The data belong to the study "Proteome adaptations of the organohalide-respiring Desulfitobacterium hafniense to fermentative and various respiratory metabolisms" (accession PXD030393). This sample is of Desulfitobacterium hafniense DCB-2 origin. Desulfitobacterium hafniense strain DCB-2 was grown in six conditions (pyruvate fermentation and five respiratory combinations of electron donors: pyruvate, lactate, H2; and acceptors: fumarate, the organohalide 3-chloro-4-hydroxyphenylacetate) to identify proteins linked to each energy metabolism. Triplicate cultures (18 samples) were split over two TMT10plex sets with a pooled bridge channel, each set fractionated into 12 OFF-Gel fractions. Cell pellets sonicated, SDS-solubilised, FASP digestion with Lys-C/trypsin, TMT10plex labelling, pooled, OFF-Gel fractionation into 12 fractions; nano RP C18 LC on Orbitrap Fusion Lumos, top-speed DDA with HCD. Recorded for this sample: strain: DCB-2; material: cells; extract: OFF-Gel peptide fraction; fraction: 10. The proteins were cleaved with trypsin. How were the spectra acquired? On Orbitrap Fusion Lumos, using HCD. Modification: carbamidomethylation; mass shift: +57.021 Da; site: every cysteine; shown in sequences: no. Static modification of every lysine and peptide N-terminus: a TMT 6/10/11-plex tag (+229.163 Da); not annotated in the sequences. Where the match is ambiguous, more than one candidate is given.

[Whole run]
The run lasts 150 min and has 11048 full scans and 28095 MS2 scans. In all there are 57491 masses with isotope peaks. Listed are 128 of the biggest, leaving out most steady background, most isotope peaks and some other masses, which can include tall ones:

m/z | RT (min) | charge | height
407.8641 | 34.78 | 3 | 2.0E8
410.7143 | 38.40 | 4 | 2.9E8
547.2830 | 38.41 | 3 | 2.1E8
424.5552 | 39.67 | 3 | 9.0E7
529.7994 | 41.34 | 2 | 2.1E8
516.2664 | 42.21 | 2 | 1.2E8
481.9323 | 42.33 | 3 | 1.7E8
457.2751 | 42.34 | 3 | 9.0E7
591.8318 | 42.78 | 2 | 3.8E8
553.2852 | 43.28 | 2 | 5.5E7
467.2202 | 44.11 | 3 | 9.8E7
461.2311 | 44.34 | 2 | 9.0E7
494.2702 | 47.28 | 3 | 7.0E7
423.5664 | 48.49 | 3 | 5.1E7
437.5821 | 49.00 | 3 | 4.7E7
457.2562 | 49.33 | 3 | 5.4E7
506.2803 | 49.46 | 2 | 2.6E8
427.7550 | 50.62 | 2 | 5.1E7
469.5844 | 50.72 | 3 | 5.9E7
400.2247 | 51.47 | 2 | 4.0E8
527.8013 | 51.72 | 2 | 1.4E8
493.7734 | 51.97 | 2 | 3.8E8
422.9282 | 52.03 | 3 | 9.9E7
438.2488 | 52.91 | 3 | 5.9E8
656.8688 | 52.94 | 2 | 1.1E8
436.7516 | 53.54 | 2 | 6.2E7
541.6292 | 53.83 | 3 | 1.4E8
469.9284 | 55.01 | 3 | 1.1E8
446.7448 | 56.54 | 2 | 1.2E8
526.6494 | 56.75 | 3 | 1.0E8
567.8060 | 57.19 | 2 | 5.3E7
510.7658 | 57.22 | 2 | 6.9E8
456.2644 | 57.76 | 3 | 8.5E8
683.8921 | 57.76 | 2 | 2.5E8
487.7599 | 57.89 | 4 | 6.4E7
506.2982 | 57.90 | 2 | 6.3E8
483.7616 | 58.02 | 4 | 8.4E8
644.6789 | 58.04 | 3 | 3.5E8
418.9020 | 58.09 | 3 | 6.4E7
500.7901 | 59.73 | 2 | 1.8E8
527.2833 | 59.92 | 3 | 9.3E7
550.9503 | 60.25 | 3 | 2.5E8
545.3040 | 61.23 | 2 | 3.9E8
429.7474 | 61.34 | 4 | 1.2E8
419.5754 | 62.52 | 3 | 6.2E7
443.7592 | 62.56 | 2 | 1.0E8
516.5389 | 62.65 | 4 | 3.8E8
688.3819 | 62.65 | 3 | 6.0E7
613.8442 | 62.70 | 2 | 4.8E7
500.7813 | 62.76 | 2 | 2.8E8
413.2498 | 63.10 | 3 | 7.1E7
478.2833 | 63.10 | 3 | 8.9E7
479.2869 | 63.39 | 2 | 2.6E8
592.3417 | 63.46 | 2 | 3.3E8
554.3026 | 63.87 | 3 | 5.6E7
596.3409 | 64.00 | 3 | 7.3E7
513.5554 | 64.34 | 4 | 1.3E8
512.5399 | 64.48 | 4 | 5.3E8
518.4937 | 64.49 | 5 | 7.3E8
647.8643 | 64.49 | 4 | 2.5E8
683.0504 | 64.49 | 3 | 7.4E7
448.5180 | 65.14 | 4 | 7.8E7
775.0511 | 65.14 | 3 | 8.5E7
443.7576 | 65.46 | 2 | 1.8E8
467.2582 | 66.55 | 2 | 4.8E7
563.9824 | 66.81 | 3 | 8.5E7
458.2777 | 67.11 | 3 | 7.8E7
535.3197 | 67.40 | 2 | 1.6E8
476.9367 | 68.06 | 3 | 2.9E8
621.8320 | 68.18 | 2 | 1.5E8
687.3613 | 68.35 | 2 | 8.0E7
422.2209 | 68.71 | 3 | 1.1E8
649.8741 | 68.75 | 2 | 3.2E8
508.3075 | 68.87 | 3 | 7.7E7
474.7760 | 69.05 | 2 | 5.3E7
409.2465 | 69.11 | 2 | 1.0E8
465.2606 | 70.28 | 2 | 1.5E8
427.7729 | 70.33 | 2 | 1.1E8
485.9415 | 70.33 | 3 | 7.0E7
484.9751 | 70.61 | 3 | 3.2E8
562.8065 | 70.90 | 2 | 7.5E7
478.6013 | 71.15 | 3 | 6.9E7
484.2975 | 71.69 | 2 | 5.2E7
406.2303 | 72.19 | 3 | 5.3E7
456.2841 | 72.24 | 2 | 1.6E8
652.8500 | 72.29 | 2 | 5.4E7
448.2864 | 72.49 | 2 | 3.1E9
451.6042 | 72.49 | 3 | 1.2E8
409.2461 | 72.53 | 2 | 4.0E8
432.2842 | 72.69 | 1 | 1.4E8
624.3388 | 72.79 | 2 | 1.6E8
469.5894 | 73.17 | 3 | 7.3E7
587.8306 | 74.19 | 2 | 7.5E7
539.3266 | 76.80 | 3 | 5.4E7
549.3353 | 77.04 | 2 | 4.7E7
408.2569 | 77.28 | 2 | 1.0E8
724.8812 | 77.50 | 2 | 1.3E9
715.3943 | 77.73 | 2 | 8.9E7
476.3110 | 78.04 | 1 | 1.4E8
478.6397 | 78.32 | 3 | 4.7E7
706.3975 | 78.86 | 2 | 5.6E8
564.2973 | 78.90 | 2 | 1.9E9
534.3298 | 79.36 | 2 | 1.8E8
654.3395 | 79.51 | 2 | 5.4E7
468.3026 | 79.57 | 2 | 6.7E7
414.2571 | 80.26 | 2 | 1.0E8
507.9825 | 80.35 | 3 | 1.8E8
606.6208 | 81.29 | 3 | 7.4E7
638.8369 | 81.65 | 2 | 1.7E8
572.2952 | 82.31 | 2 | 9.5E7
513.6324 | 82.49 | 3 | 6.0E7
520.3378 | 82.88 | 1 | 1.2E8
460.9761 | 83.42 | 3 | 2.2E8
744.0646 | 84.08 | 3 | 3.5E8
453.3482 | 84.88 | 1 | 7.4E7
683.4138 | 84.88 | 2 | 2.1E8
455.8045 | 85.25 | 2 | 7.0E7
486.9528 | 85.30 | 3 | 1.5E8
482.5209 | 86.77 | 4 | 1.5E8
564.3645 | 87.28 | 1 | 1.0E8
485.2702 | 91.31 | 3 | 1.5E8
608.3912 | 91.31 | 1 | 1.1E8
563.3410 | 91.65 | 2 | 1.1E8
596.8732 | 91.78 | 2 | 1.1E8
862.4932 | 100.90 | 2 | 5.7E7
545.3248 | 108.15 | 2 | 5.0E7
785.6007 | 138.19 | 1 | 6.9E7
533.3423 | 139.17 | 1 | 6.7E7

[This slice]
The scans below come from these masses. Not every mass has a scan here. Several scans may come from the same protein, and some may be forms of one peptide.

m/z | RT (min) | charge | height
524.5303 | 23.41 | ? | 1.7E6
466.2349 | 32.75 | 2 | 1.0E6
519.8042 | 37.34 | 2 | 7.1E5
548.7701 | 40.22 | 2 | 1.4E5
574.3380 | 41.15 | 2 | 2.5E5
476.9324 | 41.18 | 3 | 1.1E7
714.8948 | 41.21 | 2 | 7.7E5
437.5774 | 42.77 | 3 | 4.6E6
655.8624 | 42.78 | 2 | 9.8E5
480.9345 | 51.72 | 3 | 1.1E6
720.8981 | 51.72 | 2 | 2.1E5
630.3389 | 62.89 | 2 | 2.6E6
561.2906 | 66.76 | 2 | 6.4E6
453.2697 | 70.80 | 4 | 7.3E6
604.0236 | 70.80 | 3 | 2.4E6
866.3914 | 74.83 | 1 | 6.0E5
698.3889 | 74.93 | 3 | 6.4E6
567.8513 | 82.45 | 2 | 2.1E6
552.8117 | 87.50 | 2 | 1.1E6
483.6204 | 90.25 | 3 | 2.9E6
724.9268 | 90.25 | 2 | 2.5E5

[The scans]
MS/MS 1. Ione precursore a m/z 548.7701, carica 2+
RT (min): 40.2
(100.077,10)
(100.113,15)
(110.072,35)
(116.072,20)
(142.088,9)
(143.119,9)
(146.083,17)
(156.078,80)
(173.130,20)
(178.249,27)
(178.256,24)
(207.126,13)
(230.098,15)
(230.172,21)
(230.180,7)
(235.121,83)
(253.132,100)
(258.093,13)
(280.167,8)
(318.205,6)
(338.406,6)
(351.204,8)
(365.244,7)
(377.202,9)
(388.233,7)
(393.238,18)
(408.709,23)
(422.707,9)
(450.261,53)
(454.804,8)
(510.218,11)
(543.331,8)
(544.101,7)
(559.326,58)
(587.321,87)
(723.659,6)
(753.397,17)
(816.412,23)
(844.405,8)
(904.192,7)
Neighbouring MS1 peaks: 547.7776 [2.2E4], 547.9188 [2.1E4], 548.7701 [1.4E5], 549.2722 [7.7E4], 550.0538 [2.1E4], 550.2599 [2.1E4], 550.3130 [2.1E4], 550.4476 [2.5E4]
Peptide: YGHPCPH, 0.95
Peak assignments:
y2 253.132
b3 587.321
y2-18 235.121
y1 156.078
a3 559.326
b2 450.261
imm. H 110.072
a5 816.412
cleaved tag 230.172
b1 393.238
int(PC-28) 230.098
int(PC) 258.093
y4 510.218
b5(2+) 422.707
b5 844.405
a1 365.244

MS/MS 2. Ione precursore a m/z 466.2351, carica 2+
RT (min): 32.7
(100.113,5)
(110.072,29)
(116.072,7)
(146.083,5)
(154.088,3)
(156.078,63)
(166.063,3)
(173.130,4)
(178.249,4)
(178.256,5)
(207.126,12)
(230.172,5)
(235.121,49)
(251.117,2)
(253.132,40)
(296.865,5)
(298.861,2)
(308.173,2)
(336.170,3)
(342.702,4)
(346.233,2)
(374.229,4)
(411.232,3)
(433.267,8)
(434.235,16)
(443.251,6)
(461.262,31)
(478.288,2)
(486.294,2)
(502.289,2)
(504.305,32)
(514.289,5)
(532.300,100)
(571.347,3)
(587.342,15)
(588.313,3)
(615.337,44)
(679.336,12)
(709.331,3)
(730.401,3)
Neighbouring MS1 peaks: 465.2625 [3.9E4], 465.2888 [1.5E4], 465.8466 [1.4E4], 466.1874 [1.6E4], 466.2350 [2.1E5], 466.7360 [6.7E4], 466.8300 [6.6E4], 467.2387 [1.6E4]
Peptide: GSSAM(ox)PH, 0.98
Peak assignments:
b4 532.300
y1 156.078
y2-18 235.121
b5-64 615.337
y2 253.132
a4 504.305
b3 461.262
imm. H 110.072
parent-64(2+) 434.235
b5 679.336
a3 433.267
b3-18 443.251
cleaved tag 230.172
b4-18 514.289
b2 374.229
y3-64 336.170
a2 346.233

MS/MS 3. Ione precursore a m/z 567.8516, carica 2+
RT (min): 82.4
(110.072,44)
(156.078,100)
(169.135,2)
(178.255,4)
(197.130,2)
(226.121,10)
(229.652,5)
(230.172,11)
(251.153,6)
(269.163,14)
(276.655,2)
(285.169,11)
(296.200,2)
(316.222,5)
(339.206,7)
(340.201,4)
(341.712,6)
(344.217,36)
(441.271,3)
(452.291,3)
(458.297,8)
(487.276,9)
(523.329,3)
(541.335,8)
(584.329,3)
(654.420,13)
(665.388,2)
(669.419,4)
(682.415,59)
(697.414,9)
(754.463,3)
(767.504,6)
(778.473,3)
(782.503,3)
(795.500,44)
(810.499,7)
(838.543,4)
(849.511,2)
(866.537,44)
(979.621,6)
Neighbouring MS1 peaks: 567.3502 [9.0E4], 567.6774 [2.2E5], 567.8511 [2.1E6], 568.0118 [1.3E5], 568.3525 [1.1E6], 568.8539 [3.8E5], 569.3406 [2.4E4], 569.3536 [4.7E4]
Peptide: NPQLLALH, 0.99
Peak assignments:
y1 156.078
b4 682.415
imm. H 110.072
b5 795.500
b6 866.537
b1 344.217
y2 269.163
a4 654.420
cleaved tag 230.172
int(PQ) 226.121
a3 541.335
y6-17(2+) 339.206
y2-18 251.153
b7 979.621
a5 767.504
a1 316.222
a6 838.543
y3 340.201
int(PQLL) 452.291
b2 441.271
int(PQLLA) 523.329
b5-17 778.473
b6-17 849.511
b4-17 665.388

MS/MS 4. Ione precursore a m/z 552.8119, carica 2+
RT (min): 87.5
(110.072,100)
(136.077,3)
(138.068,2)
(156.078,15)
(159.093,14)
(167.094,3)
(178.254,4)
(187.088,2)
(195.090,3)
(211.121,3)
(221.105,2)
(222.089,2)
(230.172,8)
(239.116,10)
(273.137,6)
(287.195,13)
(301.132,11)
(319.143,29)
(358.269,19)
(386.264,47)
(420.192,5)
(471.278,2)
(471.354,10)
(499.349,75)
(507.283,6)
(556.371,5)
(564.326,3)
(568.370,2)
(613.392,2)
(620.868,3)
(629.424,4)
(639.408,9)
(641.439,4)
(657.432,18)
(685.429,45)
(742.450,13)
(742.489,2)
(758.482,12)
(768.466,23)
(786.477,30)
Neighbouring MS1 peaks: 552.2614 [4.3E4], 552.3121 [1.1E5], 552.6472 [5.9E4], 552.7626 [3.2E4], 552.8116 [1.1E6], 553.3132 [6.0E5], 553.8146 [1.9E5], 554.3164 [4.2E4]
Peptide: GVLWTHY, 0.90
Peak assignments:
imm. H 110.072
b3 499.349
b2 386.264
b4 685.429
b5 786.477
y2 319.143
b5-18 768.466
a2 358.269
a4 657.432
imm. W 159.093
b1 287.195
a5 758.482
y2-18 301.132
int(TH) 239.116
a3 471.354
cleaved tag 230.172
y3 420.192
int(TH-28) 211.121
imm. Y 136.077
int(TH-18) 221.105

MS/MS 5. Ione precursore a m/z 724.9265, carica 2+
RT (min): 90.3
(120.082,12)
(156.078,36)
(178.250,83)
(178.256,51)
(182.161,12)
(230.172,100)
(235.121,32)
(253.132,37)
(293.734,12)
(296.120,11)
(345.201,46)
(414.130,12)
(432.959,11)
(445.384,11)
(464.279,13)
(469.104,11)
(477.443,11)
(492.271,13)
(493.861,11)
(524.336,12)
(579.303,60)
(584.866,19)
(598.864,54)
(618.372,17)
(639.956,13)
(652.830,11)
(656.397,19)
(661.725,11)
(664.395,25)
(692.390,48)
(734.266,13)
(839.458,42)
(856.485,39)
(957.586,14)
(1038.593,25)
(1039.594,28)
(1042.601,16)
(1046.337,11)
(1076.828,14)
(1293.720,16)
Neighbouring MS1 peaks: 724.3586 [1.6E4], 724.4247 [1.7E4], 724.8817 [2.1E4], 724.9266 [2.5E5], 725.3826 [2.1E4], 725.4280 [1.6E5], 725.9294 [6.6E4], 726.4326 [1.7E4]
Peptide: DFSIFKPH, 0.99
Peak assignments:
cleaved tag 230.172
b3 579.303
b6(2+) 598.864
b4 692.390
b1 345.201
b5 839.458
y2 253.132
y1 156.078
y2-18 235.121
a4 664.395
y6 957.586
b2 492.271
a2 464.279
imm. F 120.082

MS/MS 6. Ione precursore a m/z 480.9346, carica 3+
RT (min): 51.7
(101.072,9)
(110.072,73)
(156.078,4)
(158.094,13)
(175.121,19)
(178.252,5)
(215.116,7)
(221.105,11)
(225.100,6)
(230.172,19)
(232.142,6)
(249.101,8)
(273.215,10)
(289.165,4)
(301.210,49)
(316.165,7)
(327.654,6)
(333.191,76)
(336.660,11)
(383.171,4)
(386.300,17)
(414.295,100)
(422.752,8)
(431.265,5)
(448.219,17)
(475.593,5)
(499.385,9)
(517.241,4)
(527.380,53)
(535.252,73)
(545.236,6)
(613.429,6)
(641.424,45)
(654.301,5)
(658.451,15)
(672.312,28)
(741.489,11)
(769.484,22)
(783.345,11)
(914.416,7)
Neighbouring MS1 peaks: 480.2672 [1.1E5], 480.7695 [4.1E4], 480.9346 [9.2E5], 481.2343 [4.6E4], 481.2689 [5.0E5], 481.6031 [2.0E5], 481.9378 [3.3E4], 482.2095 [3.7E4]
Peptide: ALINQHSDTGR, 0.99
Peak assignments:
b2 414.295
y3 333.191
y5 535.252
imm. H 110.072
b3 527.380
b1 301.210
b4 641.424
y6 672.312
b5 769.484
cleaved tag 230.172
y1 175.121
y4 448.219
a2 386.300
y1-17 158.094
y6(2+) 336.660
a5 741.489
y7-17 783.345
a1 273.215
a3 499.385
imm. Q 101.072
y2-17 215.116
y8 914.416
y3-17 316.165
y6-18(2+) 327.654
a4 613.429
y2 232.142
int(HS) 225.100
y6-18 654.301
y5-18 517.241

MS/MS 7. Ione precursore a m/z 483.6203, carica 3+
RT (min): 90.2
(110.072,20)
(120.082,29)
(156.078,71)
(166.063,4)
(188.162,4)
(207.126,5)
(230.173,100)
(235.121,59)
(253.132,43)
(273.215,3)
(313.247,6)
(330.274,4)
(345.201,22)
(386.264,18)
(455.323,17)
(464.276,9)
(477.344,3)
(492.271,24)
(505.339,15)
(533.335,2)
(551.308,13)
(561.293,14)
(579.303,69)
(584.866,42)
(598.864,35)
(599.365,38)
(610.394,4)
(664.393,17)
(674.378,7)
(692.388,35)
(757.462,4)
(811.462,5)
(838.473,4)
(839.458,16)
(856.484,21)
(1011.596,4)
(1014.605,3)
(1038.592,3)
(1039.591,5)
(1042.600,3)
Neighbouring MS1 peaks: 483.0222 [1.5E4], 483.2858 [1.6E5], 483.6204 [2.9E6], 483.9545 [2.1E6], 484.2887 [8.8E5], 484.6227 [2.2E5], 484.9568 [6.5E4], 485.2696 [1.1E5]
The same neutral mass as scan 5, at another charge and at about the same time. Recurring here: that scan's b1, b2, b3, b4, b5, b6(2+), y1 and y2.
Peptide: DFSIFKPH, 0.99
Peak assignments:
cleaved tag 230.173
y1 156.078
b3 579.303
y2-18 235.121
y2 253.132
b6(2+) iso1 599.365
b6(2+) 598.864
b4 692.388
imm. F 120.082
b2 492.271
b1 345.201
imm. H 110.072
int(KP) 455.323
a4 664.393
b5 839.458
int(FK) 505.339
b3-18 561.293
a3 551.308
a2 464.276
b4-18 674.378
a5 811.462
y3 610.394
y4 757.462
int(FK-28) 477.344

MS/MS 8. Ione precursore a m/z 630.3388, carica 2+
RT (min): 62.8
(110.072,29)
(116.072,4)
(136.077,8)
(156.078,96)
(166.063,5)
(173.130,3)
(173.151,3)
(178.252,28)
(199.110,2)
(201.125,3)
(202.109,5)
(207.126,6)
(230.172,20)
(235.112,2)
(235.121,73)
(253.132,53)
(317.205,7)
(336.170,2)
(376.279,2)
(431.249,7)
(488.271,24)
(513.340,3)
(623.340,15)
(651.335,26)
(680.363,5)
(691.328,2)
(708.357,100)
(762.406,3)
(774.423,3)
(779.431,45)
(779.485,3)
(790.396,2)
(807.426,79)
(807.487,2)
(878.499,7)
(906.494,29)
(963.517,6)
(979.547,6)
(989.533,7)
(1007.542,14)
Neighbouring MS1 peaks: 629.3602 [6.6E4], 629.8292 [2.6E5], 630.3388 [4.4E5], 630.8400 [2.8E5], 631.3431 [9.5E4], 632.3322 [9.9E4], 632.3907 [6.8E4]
Peptide: SNGYGVVTPH, 0.99
Peak assignments:
b5 708.357
y1 156.078
b6 807.426
y2-18 235.121
y2 253.132
a6 779.431
b7 906.494
imm. H 110.072
b4 651.335
b3 488.271
cleaved tag 230.172
a4 623.340
b8 1007.542
imm. Y 136.077
b8-18 989.533
b2 431.249
b1 317.205
a7 878.499
a8 979.547
a5 680.363
int(VT-28) 173.130
int(VT) 201.125
b6-17 790.396
b5-17 691.328
int(TP) 199.110
y3-18 336.170

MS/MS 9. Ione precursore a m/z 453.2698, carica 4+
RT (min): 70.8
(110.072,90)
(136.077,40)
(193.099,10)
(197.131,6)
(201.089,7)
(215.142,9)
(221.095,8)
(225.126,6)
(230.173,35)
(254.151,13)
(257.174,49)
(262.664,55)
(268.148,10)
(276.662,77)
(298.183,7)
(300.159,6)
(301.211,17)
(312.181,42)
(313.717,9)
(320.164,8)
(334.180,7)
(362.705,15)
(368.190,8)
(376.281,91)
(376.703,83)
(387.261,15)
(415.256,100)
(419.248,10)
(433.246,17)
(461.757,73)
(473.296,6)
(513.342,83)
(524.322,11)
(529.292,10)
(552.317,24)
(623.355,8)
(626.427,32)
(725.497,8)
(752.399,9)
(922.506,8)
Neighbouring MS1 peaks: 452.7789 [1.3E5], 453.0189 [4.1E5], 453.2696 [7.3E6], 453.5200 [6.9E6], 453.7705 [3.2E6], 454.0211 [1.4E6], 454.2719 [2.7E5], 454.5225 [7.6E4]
Peptide: ANHAEIGYVLHK, 0.99
Peak assignments:
b2 415.256
y1 376.281
imm. H 110.072
y2 513.342
b5(2+) 376.703
b3(2+) 276.662
b7(2+) 461.757
y2(2+) 257.174
b4(2+) 312.181
imm. Y 136.077
cleaved tag 230.173
y3 626.427
b3 552.317
b1 301.211
b6(2+) 433.246
a2 387.261
a3 524.322
int(GY-28) 193.099
b3-17(2+) 268.148
b5 752.399
y3(2+) 313.717
b7 922.506
b5-17(2+) 368.190
int(GYV) 320.164
int(GY) 221.095
b4 623.355
y4 725.497
int(IGY) 334.180
int(AE) 201.089
int(EIG) 300.159
y6(2+) 473.296

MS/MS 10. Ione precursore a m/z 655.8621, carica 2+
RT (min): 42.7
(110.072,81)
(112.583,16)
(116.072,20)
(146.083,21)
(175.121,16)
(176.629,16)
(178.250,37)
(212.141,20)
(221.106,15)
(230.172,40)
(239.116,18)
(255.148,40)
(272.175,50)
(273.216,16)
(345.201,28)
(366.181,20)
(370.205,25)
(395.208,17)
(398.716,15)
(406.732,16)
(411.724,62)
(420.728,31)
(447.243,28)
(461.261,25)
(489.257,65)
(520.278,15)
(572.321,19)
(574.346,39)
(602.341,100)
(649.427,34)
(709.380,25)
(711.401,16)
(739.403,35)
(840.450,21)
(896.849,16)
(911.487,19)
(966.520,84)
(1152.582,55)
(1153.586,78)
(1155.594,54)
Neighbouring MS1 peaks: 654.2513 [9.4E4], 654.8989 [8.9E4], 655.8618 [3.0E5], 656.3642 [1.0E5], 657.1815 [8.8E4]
Peptide: DGSIHTAQPR, 0.99
Peak assignments:
b4 602.341
y9 966.520
imm. H 110.072
b3 489.257
b6-18(2+) 411.724
y2 272.175
cleaved tag 230.172
y2-17 255.148
a4 574.346
b5 739.403
b6(2+) 420.728
b1 345.201
b7-18(2+) 447.243
y6 709.380
a3 461.261
b5(2+) 370.205
b6 840.450
b7 911.487
y5 572.321
int(HT) 239.116
int(GSIH) 395.208
y1 175.121
b8(2+) 520.278
int(HT-18) 221.106

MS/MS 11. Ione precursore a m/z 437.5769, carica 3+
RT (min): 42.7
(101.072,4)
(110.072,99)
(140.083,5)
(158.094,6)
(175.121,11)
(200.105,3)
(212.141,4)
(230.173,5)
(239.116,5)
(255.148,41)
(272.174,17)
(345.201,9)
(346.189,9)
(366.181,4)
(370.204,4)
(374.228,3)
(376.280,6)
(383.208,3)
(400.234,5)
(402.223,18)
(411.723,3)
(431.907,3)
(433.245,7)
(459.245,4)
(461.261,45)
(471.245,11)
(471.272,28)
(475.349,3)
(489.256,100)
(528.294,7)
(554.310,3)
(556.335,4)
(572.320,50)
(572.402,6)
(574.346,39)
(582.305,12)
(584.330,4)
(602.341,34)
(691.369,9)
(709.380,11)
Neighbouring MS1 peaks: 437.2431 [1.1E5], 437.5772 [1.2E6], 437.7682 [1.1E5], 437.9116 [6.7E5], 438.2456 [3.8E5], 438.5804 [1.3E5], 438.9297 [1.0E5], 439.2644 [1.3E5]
The same neutral mass as scan 10, at another charge and at about the same time. Recurring here: scan 10's b1, b3, b4, b5(2+), y1, y2, y5 and y6.
Peptide: DGSIHTAQPR, 0.99
Peak assignments:
b3 489.256
imm. H 110.072
y5 572.320
a3 461.261
y2-17 255.148
a4 574.346
b4 602.341
y4 471.272
b2 402.223
y2 272.174
y6 709.380
b3-18 471.245
y1 175.121
b1 345.201
y6-18(2+) 346.189
y6-18 691.369
y1-17 158.094
cleaved tag 230.173
int(HT) 239.116
y3 400.234
imm. Q 101.072
b4-18 584.330
b5(2+) 370.204
b6-18(2+) 411.723
y5-18 554.310
y3-17 383.208
a2 374.228
int(AQ) 200.105

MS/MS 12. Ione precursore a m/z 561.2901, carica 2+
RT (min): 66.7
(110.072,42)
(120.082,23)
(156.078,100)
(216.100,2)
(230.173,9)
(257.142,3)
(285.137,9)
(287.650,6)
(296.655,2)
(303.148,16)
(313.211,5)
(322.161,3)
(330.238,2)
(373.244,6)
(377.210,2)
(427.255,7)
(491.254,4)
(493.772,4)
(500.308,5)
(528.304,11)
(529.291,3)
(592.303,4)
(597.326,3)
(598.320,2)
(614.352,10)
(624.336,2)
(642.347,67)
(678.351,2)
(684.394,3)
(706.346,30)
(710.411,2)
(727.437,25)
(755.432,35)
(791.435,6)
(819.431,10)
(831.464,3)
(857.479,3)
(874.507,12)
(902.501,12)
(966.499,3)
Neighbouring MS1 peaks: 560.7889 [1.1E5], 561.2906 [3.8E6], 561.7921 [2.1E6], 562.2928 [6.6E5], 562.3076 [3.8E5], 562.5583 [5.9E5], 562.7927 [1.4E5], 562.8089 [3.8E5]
Peptide: M(ox)NTNLFH, 0.99
Peak assignments:
y1 156.078
b4-64 642.347
imm. H 110.072
b5-64 755.432
b4 706.346
imm. F 120.082
y2 303.148
b6-64 902.501
b3-64 528.304
b5 819.431
cleaved tag 230.173
y2-18 285.137
b2-64 427.255
a5 791.435
b3 592.303
b2 491.254
parent-64(2+) 529.291
b6 966.499
int(NT) 216.100
b1 377.210
a4 678.351

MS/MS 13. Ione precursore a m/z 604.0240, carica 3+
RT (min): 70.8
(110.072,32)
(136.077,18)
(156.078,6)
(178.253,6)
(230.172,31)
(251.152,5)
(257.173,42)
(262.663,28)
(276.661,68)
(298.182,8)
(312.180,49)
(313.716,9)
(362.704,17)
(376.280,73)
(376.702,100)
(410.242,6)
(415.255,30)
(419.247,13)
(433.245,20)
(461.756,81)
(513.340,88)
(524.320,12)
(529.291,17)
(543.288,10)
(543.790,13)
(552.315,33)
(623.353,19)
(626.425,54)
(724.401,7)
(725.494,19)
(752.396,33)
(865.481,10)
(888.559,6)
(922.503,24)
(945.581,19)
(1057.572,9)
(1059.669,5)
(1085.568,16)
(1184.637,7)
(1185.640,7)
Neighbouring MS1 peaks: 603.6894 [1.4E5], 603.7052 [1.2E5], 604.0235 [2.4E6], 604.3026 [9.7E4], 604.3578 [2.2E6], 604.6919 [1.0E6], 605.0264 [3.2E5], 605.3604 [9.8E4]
Same neutral mass as scan 9, at another charge and at about the same time. The peaks in common include that scan's b7, b7(2+), y1, y2, y2(2+), y3, y3(2+) and y4.
Peptide: ANHAEIGYVLHK, 0.99
Peak assignments:
b5(2+) 376.702
y2 513.340
b7(2+) 461.756
y1 376.280
b3(2+) 276.661
y3 626.425
b4(2+) 312.180
y2(2+) 257.173
b3 552.315
b5 752.396
imm. H 110.072
cleaved tag 230.172
b2 415.255
b7 922.503
b6(2+) 433.245
y4 725.494
b4 623.353
y6 945.581
imm. Y 136.077
b8 1085.568
b8(2+) iso1 543.790
a3 524.320
b6 865.481
b8(2+) 543.288
y3(2+) 313.716
a8 1057.572
b9 iso1 1185.640
b9 1184.637
a5 724.401
y5 888.559
int(LH) 251.152

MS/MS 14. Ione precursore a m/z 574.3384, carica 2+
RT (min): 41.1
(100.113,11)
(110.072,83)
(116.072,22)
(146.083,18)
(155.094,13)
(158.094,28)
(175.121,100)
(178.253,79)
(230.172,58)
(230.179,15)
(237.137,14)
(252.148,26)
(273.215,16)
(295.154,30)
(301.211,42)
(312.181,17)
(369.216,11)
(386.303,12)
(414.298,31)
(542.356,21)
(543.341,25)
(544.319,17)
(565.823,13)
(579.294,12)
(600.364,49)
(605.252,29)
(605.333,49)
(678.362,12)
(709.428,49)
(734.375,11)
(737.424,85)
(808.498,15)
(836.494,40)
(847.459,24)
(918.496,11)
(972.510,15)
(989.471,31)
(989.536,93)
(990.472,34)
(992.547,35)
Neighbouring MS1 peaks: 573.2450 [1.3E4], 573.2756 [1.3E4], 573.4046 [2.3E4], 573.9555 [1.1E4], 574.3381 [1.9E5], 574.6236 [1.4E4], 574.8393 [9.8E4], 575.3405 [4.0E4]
Peptide: ALEGHVHR, 0.99
Peak assignments:
y1 175.121
b5 737.424
imm. H 110.072
cleaved tag 230.172
y5 605.333
a5 709.428
b4 600.364
b1 301.211
b6 836.494
b2 414.298
y2-17 295.154
y1-17 158.094
b3 543.341
y7 847.459
y2 312.181
a1 273.215
a6 808.498
int(HV) 237.137
parent-17(2+) 565.823
a2 386.303
y6 734.375
b5(2+) 369.216

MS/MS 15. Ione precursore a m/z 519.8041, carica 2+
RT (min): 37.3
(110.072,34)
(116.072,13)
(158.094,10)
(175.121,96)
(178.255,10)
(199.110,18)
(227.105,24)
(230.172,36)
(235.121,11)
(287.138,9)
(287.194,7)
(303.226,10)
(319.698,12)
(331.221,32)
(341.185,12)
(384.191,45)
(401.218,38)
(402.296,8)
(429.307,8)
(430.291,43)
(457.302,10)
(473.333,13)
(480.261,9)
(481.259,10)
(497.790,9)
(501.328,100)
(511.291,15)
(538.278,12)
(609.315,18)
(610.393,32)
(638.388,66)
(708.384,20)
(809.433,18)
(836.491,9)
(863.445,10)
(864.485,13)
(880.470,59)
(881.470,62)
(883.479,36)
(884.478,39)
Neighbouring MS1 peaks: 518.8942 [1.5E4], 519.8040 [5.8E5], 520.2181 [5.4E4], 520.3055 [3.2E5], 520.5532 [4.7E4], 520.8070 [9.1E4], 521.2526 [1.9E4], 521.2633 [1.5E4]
Peptide: TVAHPER, 0.98
Peak assignments:
b3 501.328
y1 175.121
b4 638.388
y3-17 384.191
b2 430.291
y3 401.218
cleaved tag 230.172
imm. H 110.072
b1 331.221
a4 610.393
int(PE) 227.105
y6 708.384
y5 609.315
int(PE-28) 199.110
parent-17(2+) 511.291
a3 473.333
b6 864.485
y4 538.278
b4(2+) 319.698
int(HP) 235.121
a1 303.226
y1-17 158.094
y2-17 287.138
a6 836.491
a2 402.296

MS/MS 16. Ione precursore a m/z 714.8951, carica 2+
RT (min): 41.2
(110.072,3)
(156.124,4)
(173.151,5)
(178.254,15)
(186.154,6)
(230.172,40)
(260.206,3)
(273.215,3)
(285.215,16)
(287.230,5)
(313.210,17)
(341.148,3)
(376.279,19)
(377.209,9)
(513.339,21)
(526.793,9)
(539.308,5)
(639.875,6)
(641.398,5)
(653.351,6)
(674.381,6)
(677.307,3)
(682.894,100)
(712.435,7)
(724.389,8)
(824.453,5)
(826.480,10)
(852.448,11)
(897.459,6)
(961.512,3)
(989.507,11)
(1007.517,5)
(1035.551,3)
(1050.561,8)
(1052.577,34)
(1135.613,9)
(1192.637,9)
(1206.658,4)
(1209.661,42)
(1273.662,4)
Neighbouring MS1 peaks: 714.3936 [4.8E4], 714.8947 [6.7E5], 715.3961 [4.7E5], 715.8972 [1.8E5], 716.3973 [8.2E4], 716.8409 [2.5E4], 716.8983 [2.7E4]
Peptide: M(ox)PENAQHK, 0.99
Peak assignments:
parent-64(2+) 682.894
cleaved tag 230.172
y7 1052.577
y2 513.339
y1 376.279
b6-64 852.448
b7-64 989.507
y5 826.480
b1 377.209
y7(2+) 526.793
b5-64 724.389
y4 712.435
b4-64 653.351
b3-64 539.308
y3 641.398
int(PEN) 341.148
imm. H 110.072
int(PENAQH) 677.307
y7-17 1035.551

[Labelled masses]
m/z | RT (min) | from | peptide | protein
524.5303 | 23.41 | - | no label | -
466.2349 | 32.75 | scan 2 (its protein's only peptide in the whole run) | GSSAM(ox)PH | Adenylosuccinate lyase (B8G0I6) (rests on one peptide)
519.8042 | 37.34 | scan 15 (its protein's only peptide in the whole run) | TVAHPER | Uroporphyrinogen decarboxylase (URO-D) domain-containing protein (B8FQI1) (rests on one peptide)
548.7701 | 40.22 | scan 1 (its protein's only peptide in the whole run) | YGHPCPH | Ribonuclease, Rne/Rng family (B8FUS4) (rests on one peptide)
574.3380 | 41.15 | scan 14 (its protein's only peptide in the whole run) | ALEGHVHR | larC (rests on one peptide)
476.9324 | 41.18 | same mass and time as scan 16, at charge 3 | M(ox)PENAQHK | Stage IV sporulation protein A (B8G2P6)
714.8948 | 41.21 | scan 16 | M(ox)PENAQHK | Stage IV sporulation protein A (B8G2P6)
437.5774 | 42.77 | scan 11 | DGSIHTAQPR | Transcriptional regulator, TetR family (B8G2B8)
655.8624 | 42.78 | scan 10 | DGSIHTAQPR | Transcriptional regulator, TetR family (B8G2B8)
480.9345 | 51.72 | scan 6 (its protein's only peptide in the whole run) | ALINQHSDTGR | Anaerobic dimethyl sulfoxide reductase, A subunit, DmsA/YnfE family (B8FV81) (rests on one peptide)
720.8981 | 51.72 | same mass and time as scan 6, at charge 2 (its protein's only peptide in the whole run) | ALINQHSDTGR | Anaerobic dimethyl sulfoxide reductase, A subunit, DmsA/YnfE family (B8FV81) (rests on one peptide)
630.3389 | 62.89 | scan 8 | SNGYGVVTPH | Stage IV sporulation protein A (B8G2P6)
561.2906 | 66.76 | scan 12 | M(ox)NTNLFH | GCN5-related N-acetyltransferase (B8FS21)
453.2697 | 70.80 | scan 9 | ANHAEIGYVLHK | GCN5-related N-acetyltransferase (B8FS21)
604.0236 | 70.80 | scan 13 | ANHAEIGYVLHK | GCN5-related N-acetyltransferase (B8FS21)
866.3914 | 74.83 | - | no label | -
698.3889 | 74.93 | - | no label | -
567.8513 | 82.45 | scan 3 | NPQLLALH | Transcriptional regulator, TetR family (B8G2B8)
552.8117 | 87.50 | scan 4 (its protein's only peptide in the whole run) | GVLWTHY | Methyl-accepting chemotaxis sensory transducer (B8FZV8) (rests on one peptide)
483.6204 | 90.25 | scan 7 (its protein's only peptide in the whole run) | DFSIFKPH | Metal-dependent carboxypeptidase (B8FXJ3) (rests on one peptide)
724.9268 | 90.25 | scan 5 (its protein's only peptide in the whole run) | DFSIFKPH | Metal-dependent carboxypeptidase (B8FXJ3) (rests on one peptide)

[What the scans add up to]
- Scans 3, 10 and 11: 2 peptides of Transcriptional regulator, TetR family (Dhaf_1380, B8G2B8). These scans cover residues 114-121 and 143-152 of its 214 residues.
- Scans 8 and 16: 2 peptides of Stage IV sporulation protein A (Dhaf_3378, B8G2P6). These scans cover residues 364-373 and 466-473 of its 494 residues.
- Scans 9, 12 and 13: 2 peptides of GCN5-related N-acetyltransferase (Dhaf_2123, B8FS21). These scans cover residues 1-7 and 93-104 of its 179 residues.